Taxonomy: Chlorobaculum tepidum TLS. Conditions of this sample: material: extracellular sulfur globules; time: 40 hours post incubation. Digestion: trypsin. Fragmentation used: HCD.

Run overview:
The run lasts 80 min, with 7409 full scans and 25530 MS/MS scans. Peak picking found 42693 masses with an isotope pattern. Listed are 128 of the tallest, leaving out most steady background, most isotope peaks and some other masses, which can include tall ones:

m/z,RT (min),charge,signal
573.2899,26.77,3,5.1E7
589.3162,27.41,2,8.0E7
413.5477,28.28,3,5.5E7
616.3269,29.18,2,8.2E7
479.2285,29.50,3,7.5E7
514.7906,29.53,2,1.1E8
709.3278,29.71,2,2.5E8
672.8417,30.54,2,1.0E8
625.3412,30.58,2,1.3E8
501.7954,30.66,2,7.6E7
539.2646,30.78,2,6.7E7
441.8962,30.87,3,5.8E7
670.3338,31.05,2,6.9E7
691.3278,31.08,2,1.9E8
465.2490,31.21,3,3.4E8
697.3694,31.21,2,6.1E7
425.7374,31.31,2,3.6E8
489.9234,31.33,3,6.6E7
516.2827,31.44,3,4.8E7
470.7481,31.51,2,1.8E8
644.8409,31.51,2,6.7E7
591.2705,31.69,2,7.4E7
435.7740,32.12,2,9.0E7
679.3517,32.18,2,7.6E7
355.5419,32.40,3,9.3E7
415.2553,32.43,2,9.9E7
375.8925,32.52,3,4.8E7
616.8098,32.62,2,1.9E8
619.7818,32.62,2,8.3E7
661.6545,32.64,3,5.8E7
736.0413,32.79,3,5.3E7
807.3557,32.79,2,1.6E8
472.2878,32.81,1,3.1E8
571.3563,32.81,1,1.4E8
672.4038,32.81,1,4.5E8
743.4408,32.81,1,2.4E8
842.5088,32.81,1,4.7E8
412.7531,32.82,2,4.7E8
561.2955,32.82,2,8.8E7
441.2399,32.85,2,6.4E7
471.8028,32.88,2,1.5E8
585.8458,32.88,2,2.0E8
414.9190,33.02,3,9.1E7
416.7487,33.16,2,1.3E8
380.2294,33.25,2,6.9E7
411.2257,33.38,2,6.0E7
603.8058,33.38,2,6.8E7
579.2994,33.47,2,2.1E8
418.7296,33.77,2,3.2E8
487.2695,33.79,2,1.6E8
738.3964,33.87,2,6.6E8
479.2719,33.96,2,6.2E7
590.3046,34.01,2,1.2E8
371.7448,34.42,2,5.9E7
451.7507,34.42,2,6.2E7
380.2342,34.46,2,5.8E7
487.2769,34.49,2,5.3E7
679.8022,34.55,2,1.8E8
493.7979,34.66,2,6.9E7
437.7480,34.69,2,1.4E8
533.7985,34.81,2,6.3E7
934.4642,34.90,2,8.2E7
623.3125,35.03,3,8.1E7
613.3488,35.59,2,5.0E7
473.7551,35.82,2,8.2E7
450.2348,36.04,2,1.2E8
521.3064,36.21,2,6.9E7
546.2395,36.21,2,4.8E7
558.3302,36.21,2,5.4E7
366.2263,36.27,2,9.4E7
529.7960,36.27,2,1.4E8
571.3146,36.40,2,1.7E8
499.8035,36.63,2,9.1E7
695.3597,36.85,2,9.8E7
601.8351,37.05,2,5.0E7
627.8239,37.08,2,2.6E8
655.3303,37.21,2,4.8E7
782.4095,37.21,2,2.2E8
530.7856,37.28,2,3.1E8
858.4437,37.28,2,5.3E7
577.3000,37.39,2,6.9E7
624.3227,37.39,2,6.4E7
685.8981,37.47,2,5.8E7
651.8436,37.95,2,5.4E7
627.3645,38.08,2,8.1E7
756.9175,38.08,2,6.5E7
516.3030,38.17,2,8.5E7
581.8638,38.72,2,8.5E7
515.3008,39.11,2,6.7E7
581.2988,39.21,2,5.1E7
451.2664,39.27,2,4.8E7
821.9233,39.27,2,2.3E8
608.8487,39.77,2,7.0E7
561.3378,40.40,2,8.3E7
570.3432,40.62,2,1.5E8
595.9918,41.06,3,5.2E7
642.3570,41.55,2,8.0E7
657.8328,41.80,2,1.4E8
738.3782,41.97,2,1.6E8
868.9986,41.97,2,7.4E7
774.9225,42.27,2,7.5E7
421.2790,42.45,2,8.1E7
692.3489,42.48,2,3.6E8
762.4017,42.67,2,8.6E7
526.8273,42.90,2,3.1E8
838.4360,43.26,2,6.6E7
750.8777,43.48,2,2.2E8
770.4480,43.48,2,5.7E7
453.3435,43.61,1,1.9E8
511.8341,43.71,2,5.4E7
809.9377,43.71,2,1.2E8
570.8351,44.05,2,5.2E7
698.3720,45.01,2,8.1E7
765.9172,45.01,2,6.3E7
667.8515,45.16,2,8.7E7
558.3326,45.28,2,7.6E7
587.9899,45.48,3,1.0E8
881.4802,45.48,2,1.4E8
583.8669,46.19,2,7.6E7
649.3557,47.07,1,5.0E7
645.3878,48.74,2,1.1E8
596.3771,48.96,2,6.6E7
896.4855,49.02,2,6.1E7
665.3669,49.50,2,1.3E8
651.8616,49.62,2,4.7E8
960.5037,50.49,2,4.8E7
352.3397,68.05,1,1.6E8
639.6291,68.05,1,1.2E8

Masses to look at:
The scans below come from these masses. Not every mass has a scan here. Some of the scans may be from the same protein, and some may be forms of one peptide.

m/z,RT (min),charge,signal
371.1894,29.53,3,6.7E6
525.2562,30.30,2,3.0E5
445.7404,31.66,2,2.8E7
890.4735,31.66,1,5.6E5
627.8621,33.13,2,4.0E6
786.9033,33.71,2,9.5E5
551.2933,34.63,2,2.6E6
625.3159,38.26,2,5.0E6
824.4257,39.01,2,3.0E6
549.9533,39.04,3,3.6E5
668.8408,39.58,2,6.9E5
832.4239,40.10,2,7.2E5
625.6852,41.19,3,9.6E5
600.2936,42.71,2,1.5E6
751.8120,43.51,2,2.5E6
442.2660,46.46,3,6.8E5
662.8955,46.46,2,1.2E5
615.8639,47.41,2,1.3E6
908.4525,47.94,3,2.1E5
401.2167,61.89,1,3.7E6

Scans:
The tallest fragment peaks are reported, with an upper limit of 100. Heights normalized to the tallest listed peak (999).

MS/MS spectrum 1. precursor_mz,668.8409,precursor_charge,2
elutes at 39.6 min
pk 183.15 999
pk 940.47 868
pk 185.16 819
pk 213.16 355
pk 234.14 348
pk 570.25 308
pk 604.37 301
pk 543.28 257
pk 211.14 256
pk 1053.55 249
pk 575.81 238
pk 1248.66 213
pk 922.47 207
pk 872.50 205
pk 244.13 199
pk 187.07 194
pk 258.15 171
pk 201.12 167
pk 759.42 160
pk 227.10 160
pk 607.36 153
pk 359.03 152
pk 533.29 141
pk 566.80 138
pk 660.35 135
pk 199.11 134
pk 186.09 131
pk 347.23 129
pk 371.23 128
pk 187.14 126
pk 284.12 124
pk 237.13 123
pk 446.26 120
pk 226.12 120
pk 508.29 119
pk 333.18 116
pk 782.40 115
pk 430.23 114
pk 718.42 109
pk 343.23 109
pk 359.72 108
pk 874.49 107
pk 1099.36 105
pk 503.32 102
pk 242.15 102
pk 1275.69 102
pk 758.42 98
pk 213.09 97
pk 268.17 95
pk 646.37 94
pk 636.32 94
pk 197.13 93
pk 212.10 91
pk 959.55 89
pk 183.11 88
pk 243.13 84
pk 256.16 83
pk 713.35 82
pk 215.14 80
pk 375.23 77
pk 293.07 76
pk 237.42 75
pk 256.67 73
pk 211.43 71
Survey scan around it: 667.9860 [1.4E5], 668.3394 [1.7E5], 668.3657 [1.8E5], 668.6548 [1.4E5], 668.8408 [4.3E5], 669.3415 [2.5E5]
Assigned peaks: 187.07 [b2], 268.17 [PIG internal], 284.12 [b3], 371.23 [GTLV internal], 566.80 [y11-H2O^2+], 570.25 [y5], 575.81 [y11^2+], 782.40 [y7], 922.47 [y9-H2O], 940.47 [y9], 1053.55 [y10]
First choice: GEPIGTLVHVGEE [very likely]
Protein: Uridylate kinase (pyrH, P59003)

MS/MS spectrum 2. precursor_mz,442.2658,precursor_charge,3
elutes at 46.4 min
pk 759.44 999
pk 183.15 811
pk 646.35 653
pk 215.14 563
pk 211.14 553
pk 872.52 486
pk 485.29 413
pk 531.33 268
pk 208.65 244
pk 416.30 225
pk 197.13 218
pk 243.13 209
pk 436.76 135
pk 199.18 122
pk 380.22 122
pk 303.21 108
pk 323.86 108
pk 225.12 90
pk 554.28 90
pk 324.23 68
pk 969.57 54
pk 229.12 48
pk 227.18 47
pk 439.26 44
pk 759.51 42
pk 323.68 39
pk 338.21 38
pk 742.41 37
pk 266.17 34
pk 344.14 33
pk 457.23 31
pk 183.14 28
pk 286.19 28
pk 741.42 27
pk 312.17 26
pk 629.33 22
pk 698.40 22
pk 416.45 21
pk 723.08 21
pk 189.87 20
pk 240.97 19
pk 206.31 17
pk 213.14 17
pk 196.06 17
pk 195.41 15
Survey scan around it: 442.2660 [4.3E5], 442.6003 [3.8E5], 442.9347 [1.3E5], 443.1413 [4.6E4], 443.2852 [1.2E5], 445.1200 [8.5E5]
Assigned peaks: 183.15 [LP-CO internal], 199.18 [LL-CO internal], 208.65 [y3^2+], 211.14 [LP internal], 215.14 [a2], 225.12 [b2-H2O], 227.18 [LL internal], 229.12 [ID internal], 243.13 [b2], 266.17 [y4^2+], 286.19 [y2-NH3], 303.21 [y2], 323.68 [y5^2+], 323.86 [y8^3+], 324.23 [LLP internal], 338.21 [b3-H2O], 344.14 [IDD internal], 380.22 [y6^2+], 416.30 [y3], 436.76 [y7^2+], 439.26 [PLID internal], 457.23 [LIDD internal], 485.29 [y8^2+], 531.33 [y4], 554.28 [PLIDD internal], 629.33 [y5-NH3], 646.35 [y5], 741.42 [y6-H2O], 742.41 [y6-NH3], 759.44 [y6], 872.52 [y7], 969.57 [y8]
First choice: ELLPLIDDLKR [near certain]
Protein: Protein GrpE (grpE, Q8KCD7)

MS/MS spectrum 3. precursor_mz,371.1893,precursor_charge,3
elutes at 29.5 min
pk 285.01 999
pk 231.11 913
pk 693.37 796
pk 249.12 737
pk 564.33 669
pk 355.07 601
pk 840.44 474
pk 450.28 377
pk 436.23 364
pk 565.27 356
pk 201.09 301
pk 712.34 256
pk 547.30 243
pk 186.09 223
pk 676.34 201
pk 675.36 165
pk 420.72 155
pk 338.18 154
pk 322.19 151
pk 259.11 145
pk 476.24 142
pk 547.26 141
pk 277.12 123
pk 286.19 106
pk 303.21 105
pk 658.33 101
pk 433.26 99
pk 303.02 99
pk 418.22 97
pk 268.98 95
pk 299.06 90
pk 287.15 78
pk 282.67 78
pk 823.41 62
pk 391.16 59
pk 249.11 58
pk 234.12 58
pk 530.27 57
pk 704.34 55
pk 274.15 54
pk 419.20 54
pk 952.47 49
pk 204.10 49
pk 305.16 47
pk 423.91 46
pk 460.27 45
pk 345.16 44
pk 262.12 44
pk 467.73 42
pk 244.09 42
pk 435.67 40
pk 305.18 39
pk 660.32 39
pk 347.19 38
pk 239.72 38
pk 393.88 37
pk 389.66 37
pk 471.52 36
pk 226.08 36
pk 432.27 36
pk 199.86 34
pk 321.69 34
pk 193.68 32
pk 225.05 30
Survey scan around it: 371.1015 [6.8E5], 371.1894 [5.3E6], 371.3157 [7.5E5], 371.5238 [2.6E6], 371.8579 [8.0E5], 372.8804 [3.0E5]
Assigned peaks: 274.15 [y4-NH3^2+], 282.67 [y4^2+], 286.19 [y2-NH3], 303.21 [y2], 338.18 [y5-H2O^2+], 347.19 [y5^2+], 391.16 [FEN internal], 418.22 [NFR internal], 420.72 [y6^2+], 432.27 [y3-H2O], 433.26 [y3-NH3], 450.28 [y3], 476.24 [y7-H2O^2+], 547.26 [ENFR internal], 547.30 [y4-NH3], 564.33 [y4], 675.36 [y5-H2O], 676.34 [y5-NH3], 693.37 [y5], 823.41 [y6-NH3], 840.44 [y6]
First choice: AAEFENFRK [near certain]
Protein: Protein GrpE (grpE, Q8KCD7)

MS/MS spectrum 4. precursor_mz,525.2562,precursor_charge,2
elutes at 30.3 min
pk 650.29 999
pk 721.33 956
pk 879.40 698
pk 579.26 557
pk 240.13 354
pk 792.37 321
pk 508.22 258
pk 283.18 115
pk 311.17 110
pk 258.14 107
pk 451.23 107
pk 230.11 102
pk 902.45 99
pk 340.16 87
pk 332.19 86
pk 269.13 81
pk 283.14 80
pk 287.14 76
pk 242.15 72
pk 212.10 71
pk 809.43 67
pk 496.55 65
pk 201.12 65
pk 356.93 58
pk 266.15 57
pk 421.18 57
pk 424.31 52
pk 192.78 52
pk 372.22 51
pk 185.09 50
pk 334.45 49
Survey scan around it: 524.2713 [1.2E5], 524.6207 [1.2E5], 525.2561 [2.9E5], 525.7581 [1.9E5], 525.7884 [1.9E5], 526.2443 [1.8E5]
Assigned peaks: 201.12 [LS internal], 212.10 [SAA-H2O internal], 230.11 [SAA internal], 240.13 [b3-H2O], 258.14 [b3], 311.17 [b4-H2O], 421.18 [y3], 508.22 [y4], 579.26 [y5], 650.29 [y6], 721.33 [y7], 792.37 [y8], 879.40 [y9]
First choice: GLSAAAASMDR [near certain]
Protein: Uridylate kinase (pyrH, P59003)

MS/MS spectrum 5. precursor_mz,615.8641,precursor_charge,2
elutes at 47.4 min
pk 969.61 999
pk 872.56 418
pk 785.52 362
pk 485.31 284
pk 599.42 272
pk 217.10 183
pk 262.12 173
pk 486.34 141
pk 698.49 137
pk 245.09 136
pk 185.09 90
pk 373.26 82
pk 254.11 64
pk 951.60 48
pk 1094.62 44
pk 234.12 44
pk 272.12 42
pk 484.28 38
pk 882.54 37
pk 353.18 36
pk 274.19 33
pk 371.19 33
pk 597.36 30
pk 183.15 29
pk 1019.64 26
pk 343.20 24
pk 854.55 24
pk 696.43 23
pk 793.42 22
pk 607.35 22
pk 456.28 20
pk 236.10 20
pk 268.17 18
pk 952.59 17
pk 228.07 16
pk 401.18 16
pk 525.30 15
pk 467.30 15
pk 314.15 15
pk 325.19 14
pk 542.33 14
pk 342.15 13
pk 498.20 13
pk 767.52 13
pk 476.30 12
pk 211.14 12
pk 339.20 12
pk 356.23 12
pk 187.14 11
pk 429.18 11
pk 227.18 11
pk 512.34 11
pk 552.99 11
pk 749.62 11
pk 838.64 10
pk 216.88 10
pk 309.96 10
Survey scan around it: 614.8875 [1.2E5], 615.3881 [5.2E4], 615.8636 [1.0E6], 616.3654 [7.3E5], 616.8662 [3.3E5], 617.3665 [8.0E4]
Assigned peaks: 185.09 [PS internal], 227.18 [LL internal], 234.12 [a2], 245.09 [b2-NH3], 254.11 [PSS-H2O internal], 262.12 [b2], 272.12 [PSS internal], 274.19 [y2], 342.15 [b3-NH3], 356.23 [y3-NH3], 371.19 [PSSV internal], 373.26 [y3], 429.18 [b4-NH3], 476.30 [y9-H2O^2+], 484.28 [PSSVL internal], 485.31 [y9^2+], 486.34 [y4], 542.33 [y10^2+], 597.36 [PSSVLL internal], 599.42 [y5], 607.35 [precursor-NH3^2+], 698.49 [y6], 767.52 [y7-H2O], 785.52 [y7], 854.55 [y8-H2O], 872.56 [y8], 951.60 [y9-H2O], 952.59 [y9-NH3], 969.61 [y9]
First choice: FNPSSVLLVVR [near certain]
Protein: Shikimate dehydrogenase (NADP(+)) (aroE, Q8KBH8)

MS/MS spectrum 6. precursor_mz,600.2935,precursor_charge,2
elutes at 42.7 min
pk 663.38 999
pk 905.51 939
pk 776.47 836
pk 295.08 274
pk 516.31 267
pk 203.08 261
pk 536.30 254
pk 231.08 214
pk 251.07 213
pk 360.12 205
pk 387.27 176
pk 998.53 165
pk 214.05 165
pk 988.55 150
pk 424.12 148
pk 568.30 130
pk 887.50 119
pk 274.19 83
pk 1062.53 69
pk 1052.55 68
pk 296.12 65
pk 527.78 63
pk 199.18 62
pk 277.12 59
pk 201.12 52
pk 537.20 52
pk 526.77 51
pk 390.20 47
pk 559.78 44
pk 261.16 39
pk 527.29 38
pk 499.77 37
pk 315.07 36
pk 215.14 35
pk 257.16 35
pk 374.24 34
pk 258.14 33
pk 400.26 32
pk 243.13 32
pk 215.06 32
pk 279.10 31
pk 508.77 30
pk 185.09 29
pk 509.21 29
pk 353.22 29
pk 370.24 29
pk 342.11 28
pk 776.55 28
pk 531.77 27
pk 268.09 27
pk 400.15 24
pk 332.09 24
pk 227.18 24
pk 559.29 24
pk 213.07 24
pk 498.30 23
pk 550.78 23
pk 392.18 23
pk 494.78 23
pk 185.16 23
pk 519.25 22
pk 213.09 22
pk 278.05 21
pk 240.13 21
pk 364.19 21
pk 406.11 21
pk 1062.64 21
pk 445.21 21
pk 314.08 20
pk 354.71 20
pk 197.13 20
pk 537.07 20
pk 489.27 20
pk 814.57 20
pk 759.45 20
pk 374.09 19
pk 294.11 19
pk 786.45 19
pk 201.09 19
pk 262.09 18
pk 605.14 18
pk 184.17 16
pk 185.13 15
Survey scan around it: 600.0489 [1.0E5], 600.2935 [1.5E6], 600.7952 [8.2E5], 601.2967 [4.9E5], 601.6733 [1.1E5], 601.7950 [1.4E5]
Assigned peaks: 215.14 [EI-CO internal], 231.08 [b2-CH4SO], 243.13 [EI internal], 257.16 [y2-NH3], 274.19 [y2], 277.12 [FE internal], 295.08 [b2], 360.12 [b3-CH4SO], 370.24 [y3-NH3], 387.27 [y3], 390.20 [EIF internal], 406.11 [b3-H2O], 424.12 [b3], 489.27 [FELV internal], 494.78 [y8-CH4SO^2+], 498.30 [y4-H2O], 509.21 [a4], 516.31 [y4], 526.77 [y8^2+], 537.20 [b4], 568.30 [precursor-CH4SO^2+], 663.38 [y5], 759.45 [y6-NH3], 776.47 [y6], 887.50 [y7-H2O], 905.51 [y7], 988.55 [y8-CH4SO], 1052.55 [y8]
First choice: M[Oxidation]M[Oxidation]EIFELVR [near certain]
Protein: Cell division protein FtsA (ftsA, Q8KGD7)

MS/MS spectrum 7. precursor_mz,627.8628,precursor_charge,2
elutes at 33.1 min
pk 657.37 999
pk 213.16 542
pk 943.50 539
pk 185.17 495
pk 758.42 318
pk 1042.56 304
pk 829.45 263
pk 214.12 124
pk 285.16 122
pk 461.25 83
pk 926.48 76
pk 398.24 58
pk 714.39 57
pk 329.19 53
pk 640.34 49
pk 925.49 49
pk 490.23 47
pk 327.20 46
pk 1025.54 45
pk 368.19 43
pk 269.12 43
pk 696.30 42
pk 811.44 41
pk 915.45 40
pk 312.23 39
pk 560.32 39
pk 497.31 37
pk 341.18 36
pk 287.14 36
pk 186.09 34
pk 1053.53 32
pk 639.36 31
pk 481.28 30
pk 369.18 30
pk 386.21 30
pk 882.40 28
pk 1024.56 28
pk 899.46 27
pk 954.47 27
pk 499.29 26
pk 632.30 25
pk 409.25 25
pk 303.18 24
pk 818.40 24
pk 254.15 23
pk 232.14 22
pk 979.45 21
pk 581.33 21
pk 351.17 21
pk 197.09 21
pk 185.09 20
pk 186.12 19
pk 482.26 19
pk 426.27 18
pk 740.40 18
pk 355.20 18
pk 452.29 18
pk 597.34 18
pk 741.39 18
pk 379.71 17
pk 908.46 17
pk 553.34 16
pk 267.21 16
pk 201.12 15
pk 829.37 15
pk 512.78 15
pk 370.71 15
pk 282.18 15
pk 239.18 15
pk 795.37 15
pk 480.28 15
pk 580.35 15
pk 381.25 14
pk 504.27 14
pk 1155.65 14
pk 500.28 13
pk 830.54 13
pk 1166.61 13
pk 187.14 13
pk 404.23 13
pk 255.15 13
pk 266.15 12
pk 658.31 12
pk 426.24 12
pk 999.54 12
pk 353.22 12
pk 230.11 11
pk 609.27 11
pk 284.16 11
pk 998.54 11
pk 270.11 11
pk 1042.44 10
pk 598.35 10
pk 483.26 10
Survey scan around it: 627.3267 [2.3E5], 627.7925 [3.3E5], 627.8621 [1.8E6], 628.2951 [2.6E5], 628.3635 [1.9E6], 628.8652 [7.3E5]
Assigned peaks: 185.17 [a2], 186.09 [NA internal], 186.12 [VN-CO internal], 213.16 [b2], 214.12 [VN internal], 230.11 [GTA internal], 232.14 [y2], 254.15 [PVG internal], 269.12 [NAT-H2O internal], 285.16 [VNA internal], 287.14 [NAT internal], 303.18 [y3], 312.23 [b3], 327.20 [LVN internal], 329.19 [y7^2+], 355.20 [TPVG internal], 370.71 [y8-H2O^2+], 379.71 [y8^2+], 386.21 [VNAT internal], 398.24 [LVNA internal], 404.23 [y4], 409.25 [b4-NH3], 426.24 [PVGTA internal], 426.27 [b4], 461.25 [y5], 480.28 [b5-NH3], 483.26 [PVGTAG internal], 497.31 [b5], 512.78 [y11-H2O^2+], 560.32 [y6], 580.35 [b6-H2O], 581.33 [b6-NH3], 598.35 [b6], 639.36 [y7-H2O], 640.34 [y7-NH3], 657.37 [y7], 740.40 [y8-H2O], 741.39 [y8-NH3], 758.42 [y8], 811.44 [y9-H2O], 829.45 [y9], 925.49 [y10-H2O], 926.48 [y10-NH3], 943.50 [y10], 1024.56 [y11-H2O], 1025.54 [y11-NH3], 1042.56 [y11], 1155.65 [y12]
First choice: VLVNATPVGTAGR [near certain]
Protein: Shikimate dehydrogenase (NADP(+)) (aroE, Q8KBH8)

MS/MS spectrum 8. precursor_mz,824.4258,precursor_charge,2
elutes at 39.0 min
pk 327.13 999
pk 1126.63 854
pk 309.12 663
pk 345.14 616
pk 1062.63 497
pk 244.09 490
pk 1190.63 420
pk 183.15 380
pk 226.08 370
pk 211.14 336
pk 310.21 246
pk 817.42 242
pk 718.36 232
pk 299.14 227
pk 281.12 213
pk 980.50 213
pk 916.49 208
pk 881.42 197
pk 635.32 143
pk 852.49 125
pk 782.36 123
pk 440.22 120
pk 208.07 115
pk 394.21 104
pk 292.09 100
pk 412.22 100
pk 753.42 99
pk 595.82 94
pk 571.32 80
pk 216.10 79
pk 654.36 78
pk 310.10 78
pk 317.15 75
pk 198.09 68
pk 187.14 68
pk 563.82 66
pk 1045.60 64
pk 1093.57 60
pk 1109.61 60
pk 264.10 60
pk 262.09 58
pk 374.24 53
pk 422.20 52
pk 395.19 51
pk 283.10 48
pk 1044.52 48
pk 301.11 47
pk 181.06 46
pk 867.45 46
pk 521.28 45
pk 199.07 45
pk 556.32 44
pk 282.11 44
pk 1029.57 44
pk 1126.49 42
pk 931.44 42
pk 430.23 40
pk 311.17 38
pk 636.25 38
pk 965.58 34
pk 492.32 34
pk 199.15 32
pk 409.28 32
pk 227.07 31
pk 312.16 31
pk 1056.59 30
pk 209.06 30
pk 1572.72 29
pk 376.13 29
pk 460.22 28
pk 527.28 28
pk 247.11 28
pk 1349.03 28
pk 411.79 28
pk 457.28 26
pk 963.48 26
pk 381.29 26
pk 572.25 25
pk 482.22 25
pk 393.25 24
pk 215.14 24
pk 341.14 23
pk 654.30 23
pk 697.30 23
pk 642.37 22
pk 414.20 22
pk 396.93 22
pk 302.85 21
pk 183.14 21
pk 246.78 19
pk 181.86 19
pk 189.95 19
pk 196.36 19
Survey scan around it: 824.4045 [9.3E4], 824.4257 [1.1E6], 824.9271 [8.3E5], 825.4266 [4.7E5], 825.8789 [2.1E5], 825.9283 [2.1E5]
Assigned peaks: 216.10 [a2], 226.08 [b2-H2O], 227.07 [b2-NH3], 244.09 [b2], 310.21 [PIV internal], 317.15 [a3], 327.13 [b3-H2O], 345.14 [b3], 374.24 [y3], 376.13 [NM[Oxidation]N internal], 409.28 [PIVV internal], 440.22 [b4-H2O], 457.28 [y4-CH4SO], 460.22 [VVM[Oxidation]N internal], 521.28 [y4], 556.32 [PIVVM[Oxidation] internal], 563.82 [y10-CH4SO^2+], 571.32 [y5-CH4SO], 595.82 [y10^2+], 635.32 [y5], 718.36 [y6-CH4SO], 782.36 [y6], 817.42 [y7-CH4SO], 881.42 [y7], 916.49 [y8-CH4SO], 980.50 [y8], 1029.57 [y9-CH4SO], 1093.57 [y9], 1126.63 [y10-CH4SO], 1190.63 [y10]
First choice: ENTLPIVVM[Oxidation]NM[Oxidation]NIK [near certain]
Protein: Uridylate kinase (pyrH, P59003)

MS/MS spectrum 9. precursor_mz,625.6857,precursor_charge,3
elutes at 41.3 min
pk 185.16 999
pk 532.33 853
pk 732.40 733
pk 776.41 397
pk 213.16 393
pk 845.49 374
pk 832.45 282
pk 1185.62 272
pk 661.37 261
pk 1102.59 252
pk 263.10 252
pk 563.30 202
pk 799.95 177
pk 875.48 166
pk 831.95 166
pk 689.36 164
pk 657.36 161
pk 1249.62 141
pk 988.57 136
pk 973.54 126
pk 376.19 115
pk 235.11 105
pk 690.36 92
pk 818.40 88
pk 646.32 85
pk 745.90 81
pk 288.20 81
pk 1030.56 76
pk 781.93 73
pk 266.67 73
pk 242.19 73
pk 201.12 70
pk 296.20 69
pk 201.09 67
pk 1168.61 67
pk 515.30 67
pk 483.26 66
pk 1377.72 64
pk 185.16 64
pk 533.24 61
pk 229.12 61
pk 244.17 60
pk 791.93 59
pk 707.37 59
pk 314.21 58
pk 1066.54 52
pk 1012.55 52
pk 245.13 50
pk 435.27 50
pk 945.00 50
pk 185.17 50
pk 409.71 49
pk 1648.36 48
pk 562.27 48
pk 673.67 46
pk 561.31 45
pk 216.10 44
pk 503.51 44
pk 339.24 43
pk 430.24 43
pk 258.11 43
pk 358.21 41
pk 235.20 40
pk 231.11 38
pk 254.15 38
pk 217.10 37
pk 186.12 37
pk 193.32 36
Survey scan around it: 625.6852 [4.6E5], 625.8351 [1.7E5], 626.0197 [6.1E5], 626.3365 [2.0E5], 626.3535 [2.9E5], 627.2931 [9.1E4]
Assigned peaks: 185.16 [a2], 201.09 [AE internal], 201.12 [VT internal], 213.16 [b2], 242.19 [IK internal], 245.13 [PF internal], 258.11 [EQ internal], 266.67 [y4^2+], 288.20 [y2], 296.20 [b3-H2O], 314.21 [b3], 358.21 [PFI internal], 435.27 [y3], 515.30 [y4-NH3], 532.33 [y4], 533.24 [KM[Oxidation]EQ internal], 657.36 [y11-CH4SO^2+], 661.37 [y5], 689.36 [y11^2+], 732.40 [y6], 745.90 [y12^2+], 799.95 [y14-CH4SO^2+], 831.95 [y14^2+], 832.45 [y14^2+ 13C], 845.49 [y7], 973.54 [y8], 1012.55 [b9-H2O], 1030.56 [b9], 1102.59 [y9], 1185.62 [y10-CH4SO], 1249.62 [y10], 1377.72 [y11]
First choice: LVTAIKM[Oxidation]EQIAEPFIR [near certain]
Protein: Uridylate kinase (pyrH, P59003)

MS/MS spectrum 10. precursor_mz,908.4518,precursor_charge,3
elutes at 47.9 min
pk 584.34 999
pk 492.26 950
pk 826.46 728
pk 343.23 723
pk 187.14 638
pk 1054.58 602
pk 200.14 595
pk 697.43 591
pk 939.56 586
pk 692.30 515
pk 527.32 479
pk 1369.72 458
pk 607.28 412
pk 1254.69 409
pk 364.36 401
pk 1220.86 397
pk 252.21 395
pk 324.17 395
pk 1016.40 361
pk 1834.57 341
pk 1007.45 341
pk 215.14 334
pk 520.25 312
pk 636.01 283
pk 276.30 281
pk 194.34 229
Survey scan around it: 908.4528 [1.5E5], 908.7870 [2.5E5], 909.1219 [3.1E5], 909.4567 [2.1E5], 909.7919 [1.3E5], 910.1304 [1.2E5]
Assigned peaks: none
First choice: unassigned

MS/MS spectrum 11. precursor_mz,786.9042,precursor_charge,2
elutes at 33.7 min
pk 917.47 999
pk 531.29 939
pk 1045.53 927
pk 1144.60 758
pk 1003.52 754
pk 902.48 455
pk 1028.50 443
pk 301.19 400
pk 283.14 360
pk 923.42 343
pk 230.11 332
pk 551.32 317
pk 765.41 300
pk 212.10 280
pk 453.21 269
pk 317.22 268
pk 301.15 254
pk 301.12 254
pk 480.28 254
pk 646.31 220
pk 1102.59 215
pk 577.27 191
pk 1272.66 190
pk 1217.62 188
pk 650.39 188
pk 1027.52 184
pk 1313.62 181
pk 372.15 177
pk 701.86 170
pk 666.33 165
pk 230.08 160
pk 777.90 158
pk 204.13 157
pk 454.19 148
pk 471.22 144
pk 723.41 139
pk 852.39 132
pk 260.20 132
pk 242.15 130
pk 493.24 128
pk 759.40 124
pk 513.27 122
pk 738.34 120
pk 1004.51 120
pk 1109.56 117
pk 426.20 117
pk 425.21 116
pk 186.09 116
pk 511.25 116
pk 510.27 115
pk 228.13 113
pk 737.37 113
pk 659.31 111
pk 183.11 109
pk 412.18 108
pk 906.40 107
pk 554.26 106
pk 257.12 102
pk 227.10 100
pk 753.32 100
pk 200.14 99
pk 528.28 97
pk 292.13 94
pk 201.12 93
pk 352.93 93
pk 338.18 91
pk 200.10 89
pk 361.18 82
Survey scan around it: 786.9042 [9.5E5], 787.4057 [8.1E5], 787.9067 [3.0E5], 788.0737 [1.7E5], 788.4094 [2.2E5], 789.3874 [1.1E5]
Assigned peaks: 242.15 [b3], 257.12 [AAN internal], 260.20 [y2], 292.13 [AYG internal], 301.12 [AND internal], 317.22 [y3], 338.18 [b4-H2O], 372.15 [AAND internal], 453.21 [b5-H2O], 454.19 [b5-NH3], 471.22 [b5], 480.28 [y4], 551.32 [y5], 650.39 [y6], 666.33 [y12^2+], 701.86 [y13^2+], 737.37 [y14^2+], 765.41 [y7], 777.90 [precursor-H2O^2+], 902.48 [y8], 906.40 [b9-NH3], 923.42 [b9], 1003.52 [y9], 1102.59 [y10], 1217.62 [y11], 1313.62 [b13]
First choice: VAANDVTHDVAYGIK [near certain]
Protein: Cell division protein FtsA (ftsA, Q8KGD7)

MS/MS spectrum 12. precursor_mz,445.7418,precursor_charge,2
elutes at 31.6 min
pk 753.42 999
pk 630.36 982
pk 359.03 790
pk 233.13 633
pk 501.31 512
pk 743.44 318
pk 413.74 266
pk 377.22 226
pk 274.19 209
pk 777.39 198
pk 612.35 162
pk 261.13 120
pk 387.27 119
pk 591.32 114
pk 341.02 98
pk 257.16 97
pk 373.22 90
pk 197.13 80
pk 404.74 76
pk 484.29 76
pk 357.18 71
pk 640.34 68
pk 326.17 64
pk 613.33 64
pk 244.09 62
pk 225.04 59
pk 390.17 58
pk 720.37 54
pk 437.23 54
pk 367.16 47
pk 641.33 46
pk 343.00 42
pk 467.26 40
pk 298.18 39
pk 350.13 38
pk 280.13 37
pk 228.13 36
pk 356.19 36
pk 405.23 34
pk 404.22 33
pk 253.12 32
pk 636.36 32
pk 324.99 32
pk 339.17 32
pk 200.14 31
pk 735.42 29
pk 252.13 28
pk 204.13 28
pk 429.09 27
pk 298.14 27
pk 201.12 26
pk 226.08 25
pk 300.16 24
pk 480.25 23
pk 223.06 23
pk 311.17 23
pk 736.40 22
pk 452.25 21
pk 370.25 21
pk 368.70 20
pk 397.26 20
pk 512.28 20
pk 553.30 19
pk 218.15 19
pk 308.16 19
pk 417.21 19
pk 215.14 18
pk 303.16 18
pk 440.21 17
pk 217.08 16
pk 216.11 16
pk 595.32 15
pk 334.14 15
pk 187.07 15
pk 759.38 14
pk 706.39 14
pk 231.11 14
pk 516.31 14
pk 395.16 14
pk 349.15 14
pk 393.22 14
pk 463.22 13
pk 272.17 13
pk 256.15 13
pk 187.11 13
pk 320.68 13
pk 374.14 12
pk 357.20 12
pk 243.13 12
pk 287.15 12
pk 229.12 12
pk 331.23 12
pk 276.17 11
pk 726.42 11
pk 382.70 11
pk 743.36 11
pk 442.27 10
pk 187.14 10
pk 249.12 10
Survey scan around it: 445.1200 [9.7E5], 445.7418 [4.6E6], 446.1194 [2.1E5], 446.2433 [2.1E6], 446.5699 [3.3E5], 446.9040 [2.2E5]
Assigned peaks: 197.13 [b2-CH4SO], 200.14 [NI-CO internal], 215.14 [LE-CO internal], 226.08 [EN-H2O internal], 228.13 [NI internal], 233.13 [a2], 243.13 [LE internal], 244.09 [EN internal], 257.16 [y2-NH3], 261.13 [b2], 274.19 [y2], 326.17 [b3-CH4SO], 339.17 [LEN-H2O internal], 357.18 [LEN internal], 370.25 [y3-NH3], 387.27 [y3], 390.17 [b3], 413.74 [precursor-CH4SO^2+], 437.23 [precursor-NH3^2+], 440.21 [b4-CH4SO], 484.29 [y4-NH3], 501.31 [y4], 553.30 [b5-CH4SO], 612.35 [y5-H2O], 613.33 [y5-NH3], 630.36 [y5], 726.42 [y6-NH3], 743.44 [y6]
First choice: M[Oxidation]LENIVR [near certain]
Protein: Protein GrpE (grpE, Q8KCD7)

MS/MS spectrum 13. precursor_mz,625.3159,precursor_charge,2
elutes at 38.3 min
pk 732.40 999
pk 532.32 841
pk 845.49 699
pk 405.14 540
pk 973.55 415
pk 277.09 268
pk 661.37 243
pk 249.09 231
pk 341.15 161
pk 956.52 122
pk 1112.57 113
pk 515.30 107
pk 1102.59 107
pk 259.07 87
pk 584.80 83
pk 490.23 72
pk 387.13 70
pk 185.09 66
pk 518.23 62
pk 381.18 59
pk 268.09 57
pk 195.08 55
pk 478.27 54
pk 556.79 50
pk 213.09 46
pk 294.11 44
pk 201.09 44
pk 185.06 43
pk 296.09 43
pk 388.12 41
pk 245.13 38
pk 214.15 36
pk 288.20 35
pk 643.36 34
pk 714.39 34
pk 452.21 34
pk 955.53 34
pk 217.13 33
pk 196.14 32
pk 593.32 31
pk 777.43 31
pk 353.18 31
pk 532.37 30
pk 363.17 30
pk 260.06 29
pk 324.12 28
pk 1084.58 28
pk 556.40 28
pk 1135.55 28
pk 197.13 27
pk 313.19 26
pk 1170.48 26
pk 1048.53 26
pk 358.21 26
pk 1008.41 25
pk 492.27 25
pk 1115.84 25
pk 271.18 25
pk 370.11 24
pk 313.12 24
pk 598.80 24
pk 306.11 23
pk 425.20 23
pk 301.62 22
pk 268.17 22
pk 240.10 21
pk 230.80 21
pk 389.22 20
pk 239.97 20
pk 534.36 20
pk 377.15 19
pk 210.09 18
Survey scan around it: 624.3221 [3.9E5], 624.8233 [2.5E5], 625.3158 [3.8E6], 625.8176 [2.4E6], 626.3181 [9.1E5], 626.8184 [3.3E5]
Compared with scan 9, this peptide measures about 625.42 Da lighter. The peaks in common include scan 9's y2, y4, y5, y6, y7, y8 and y9. Moved by the same mass: scan 9's b9 to 405.14 (b3 here).
Assigned peaks: 201.09 [AE internal], 213.09 [b2-CH4SO], 217.13 [PF-CO internal], 245.13 [PF internal], 249.09 [a2], 259.07 [b2-H2O], 271.18 [y2-NH3], 277.09 [b2], 288.20 [y2], 313.19 [QIA internal], 341.15 [b3-CH4SO], 358.21 [PFI internal], 377.15 [a3], 387.13 [b3-H2O], 388.12 [b3-NH3], 405.14 [b3], 478.27 [y8-H2O^2+], 490.23 [a4], 515.30 [y4-NH3], 518.23 [b4], 532.32 [y4], 593.32 [precursor-CH4SO^2+], 643.36 [y5-H2O], 661.37 [y5], 714.39 [y6-H2O], 732.40 [y6], 845.49 [y7], 955.53 [y8-H2O], 956.52 [y8-NH3], 973.55 [y8], 1084.58 [y9-H2O], 1102.59 [y9]
First choice: M[Oxidation]EQIAEPFIR [near certain]
Protein: Uridylate kinase (pyrH, P59003)

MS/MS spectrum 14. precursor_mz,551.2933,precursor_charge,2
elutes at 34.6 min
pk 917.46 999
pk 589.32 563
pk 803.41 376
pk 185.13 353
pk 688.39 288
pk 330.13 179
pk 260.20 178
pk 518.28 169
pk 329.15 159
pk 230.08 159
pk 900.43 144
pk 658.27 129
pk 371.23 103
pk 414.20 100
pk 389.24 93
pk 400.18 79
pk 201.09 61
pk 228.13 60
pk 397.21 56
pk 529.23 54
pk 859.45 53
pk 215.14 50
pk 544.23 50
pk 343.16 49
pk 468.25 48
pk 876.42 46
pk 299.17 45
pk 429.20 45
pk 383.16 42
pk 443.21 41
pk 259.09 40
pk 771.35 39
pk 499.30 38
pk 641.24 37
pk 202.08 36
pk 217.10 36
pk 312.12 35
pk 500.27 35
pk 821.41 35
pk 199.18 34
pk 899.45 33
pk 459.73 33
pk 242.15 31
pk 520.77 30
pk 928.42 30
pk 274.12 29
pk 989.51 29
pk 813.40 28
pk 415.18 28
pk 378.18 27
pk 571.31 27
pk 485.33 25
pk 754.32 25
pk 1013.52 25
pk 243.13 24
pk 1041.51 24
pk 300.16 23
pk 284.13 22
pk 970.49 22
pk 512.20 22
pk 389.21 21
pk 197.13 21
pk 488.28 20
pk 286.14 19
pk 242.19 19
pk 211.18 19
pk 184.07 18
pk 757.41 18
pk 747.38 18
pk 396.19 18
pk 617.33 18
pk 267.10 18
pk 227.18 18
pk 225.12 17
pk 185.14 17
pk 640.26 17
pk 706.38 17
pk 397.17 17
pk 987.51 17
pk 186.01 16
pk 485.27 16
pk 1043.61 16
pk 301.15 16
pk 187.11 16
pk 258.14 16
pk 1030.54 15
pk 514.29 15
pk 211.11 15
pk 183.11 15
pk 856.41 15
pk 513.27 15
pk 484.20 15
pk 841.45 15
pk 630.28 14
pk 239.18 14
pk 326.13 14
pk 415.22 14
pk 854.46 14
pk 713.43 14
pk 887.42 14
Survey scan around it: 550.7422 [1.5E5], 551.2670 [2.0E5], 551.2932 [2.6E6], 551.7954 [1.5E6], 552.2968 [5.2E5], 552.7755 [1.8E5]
Assigned peaks: 185.13 [b2], 201.09 [AE internal], 202.08 [ND-CO internal], 215.14 [EI-CO internal], 225.12 [EI-H2O internal], 228.13 [LN internal], 230.08 [ND internal], 242.19 [y2-H2O], 243.13 [EI internal], 259.09 [EE internal], 260.20 [y2], 286.14 [DVA internal], 299.17 [b3], 300.16 [VAE internal], 312.12 [AEE-H2O internal], 329.15 [NDV internal], 330.13 [AEE internal], 343.16 [LND internal], 371.23 [y3-H2O], 389.24 [y3], 396.19 [b4-H2O], 397.17 [b4-NH3], 400.18 [NDVA internal], 414.20 [b4], 415.18 [DVAE internal], 429.20 [VAEE internal], 443.21 [AEEI internal], 485.27 [a5], 500.27 [y4-H2O], 513.27 [b5], 518.28 [y4], 571.31 [y5-H2O], 589.32 [y5], 688.39 [y6], 803.41 [y7], 899.45 [y8-H2O], 900.43 [y8-NH3], 917.46 [y8], 1013.52 [y9-NH3], 1030.54 [y9]
First choice: ALNDVAEEIK [near certain]
Protein: Cell division protein FtsA (ftsA, Q8KGD7)
Probable second peptide in the scan: IQELEIAER, charge 2, m/z 550.80; its peaks: 242.15 [b2], 488.28 [y4], 617.33 [y5], 859.45 [y7], 987.51 [y8]

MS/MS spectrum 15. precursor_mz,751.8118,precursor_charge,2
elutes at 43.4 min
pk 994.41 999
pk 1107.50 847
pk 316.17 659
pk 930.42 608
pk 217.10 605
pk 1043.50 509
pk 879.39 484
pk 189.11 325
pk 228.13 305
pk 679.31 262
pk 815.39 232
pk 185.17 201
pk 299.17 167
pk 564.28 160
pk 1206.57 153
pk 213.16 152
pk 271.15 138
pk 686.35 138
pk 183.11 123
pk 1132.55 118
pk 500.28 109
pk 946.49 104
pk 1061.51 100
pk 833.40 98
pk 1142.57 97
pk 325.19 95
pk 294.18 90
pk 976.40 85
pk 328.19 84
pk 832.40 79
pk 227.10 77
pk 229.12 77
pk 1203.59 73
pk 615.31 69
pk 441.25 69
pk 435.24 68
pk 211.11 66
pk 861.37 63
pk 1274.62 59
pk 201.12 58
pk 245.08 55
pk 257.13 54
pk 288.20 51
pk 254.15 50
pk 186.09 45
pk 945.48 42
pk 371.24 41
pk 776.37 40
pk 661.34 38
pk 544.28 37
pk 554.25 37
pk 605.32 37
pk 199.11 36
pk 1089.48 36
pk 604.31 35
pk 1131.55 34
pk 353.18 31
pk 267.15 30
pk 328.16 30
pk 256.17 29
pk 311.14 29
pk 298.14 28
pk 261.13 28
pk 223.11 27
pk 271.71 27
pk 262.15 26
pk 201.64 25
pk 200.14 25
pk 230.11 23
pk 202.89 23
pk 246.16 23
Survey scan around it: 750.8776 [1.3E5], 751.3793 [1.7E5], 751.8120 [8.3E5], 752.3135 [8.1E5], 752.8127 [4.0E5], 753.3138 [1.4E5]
Assigned peaks: none
First choice: not identified
Part of the spectrum fits: LNAAADLGNGYFFK, charge 2, m/z 750.88; its peaks: 228.13 [b2], 294.18 [y2], 299.17 [b3], 441.25 [b5], 604.31 [y4], 661.34 [y5], 832.40 [y7], 945.48 [y8], 1131.55 [y10]

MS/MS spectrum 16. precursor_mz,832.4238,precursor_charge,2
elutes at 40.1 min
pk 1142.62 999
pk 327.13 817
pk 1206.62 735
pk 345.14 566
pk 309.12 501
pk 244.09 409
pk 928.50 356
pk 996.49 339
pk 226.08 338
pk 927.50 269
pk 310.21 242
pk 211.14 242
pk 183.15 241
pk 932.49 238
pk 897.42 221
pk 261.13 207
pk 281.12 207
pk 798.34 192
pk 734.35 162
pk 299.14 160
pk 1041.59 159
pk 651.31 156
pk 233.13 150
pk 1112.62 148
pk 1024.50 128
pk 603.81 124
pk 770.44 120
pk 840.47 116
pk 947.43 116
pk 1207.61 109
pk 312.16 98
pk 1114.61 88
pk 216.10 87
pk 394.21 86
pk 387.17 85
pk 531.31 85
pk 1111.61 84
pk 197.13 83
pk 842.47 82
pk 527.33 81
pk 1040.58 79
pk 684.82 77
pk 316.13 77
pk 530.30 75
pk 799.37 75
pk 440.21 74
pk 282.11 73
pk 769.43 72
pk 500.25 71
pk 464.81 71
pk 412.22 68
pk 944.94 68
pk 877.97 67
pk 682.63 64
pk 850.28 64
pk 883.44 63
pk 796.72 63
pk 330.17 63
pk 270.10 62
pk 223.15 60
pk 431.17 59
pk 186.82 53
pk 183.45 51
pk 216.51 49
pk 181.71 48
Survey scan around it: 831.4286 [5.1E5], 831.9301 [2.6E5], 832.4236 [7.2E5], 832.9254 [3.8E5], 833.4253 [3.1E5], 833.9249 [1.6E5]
Against scan 8, the neutral mass is about 16.00 Da heavier. Shared peaks include scan 8's b2 and b3. Shifted by that mass: that scan's y5 to 651.31, y6 to 798.34, y7 to 897.42, y8 to 996.49, y10 to 1206.62.
Assigned peaks: 216.10 [a2], 226.08 [b2-H2O], 244.09 [b2], 310.21 [PIV internal], 327.13 [b3-H2O], 345.14 [b3], 440.21 [b4-H2O], 603.81 [y10^2+], 651.31 [y5], 734.35 [y6-CH4SO], 798.34 [y6], 897.42 [y7], 932.49 [y8-CH4SO], 996.49 [y8], 1142.62 [y10-CH4SO], 1206.62 [y10]
First choice: ENTLPIVVM[Oxidation]NM[Dioxidation]NIK [very likely]
Protein: Uridylate kinase (pyrH, P59003)

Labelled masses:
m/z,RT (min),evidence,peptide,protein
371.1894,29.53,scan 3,AAEFENFRK,grpE
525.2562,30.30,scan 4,GLSAAAASMDR,pyrH
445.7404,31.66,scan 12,M[Oxidation]LENIVR,grpE
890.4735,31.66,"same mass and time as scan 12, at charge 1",M[Oxidation]LENIVR,grpE
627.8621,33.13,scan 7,VLVNATPVGTAGR,aroE
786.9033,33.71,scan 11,VAANDVTHDVAYGIK,ftsA
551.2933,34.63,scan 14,ALNDVAEEIK,ftsA
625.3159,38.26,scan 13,M[Oxidation]EQIAEPFIR,pyrH
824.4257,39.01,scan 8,ENTLPIVVM[Oxidation]NM[Oxidation]NIK,pyrH
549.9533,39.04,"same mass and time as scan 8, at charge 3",ENTLPIVVM[Oxidation]NM[Oxidation]NIK,pyrH
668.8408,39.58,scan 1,GEPIGTLVHVGEE,pyrH
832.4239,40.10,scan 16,ENTLPIVVM[Oxidation]NM[Dioxidation]NIK,pyrH
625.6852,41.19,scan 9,LVTAIKM[Oxidation]EQIAEPFIR,pyrH
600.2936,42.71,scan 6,M[Oxidation]M[Oxidation]EIFELVR,ftsA
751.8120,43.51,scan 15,unassigned,-
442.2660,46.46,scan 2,ELLPLIDDLKR,grpE
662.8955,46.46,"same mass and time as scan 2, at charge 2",ELLPLIDDLKR,grpE
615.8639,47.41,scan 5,FNPSSVLLVVR,aroE
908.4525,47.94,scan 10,unassigned,-
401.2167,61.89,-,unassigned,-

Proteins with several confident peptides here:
- Scans 1, 4, 8, 9, 13 and 16: 5 peptides of Uridylate kinase (pyrH, P59003). These scans cover residues 58-68, 99-114, 205-218 and 227-239 of its 239 residues.
- Scans 2, 3 and 12: 3 peptides of Protein GrpE (grpE, Q8KCD7). These scans cover residues 63-71 and 84-101 of its 194 residues.
- Scans 5 and 7: 2 peptides of Shikimate dehydrogenase (NADP(+)) (aroE, Q8KBH8). These scans cover residues 148-158 and 198-210 of its 295 residues.
- Scans 6, 11 and 14: 3 peptides of Cell division protein FtsA (ftsA, Q8KGD7). These scans cover residues 240-264 and 307-315 of its 447 residues.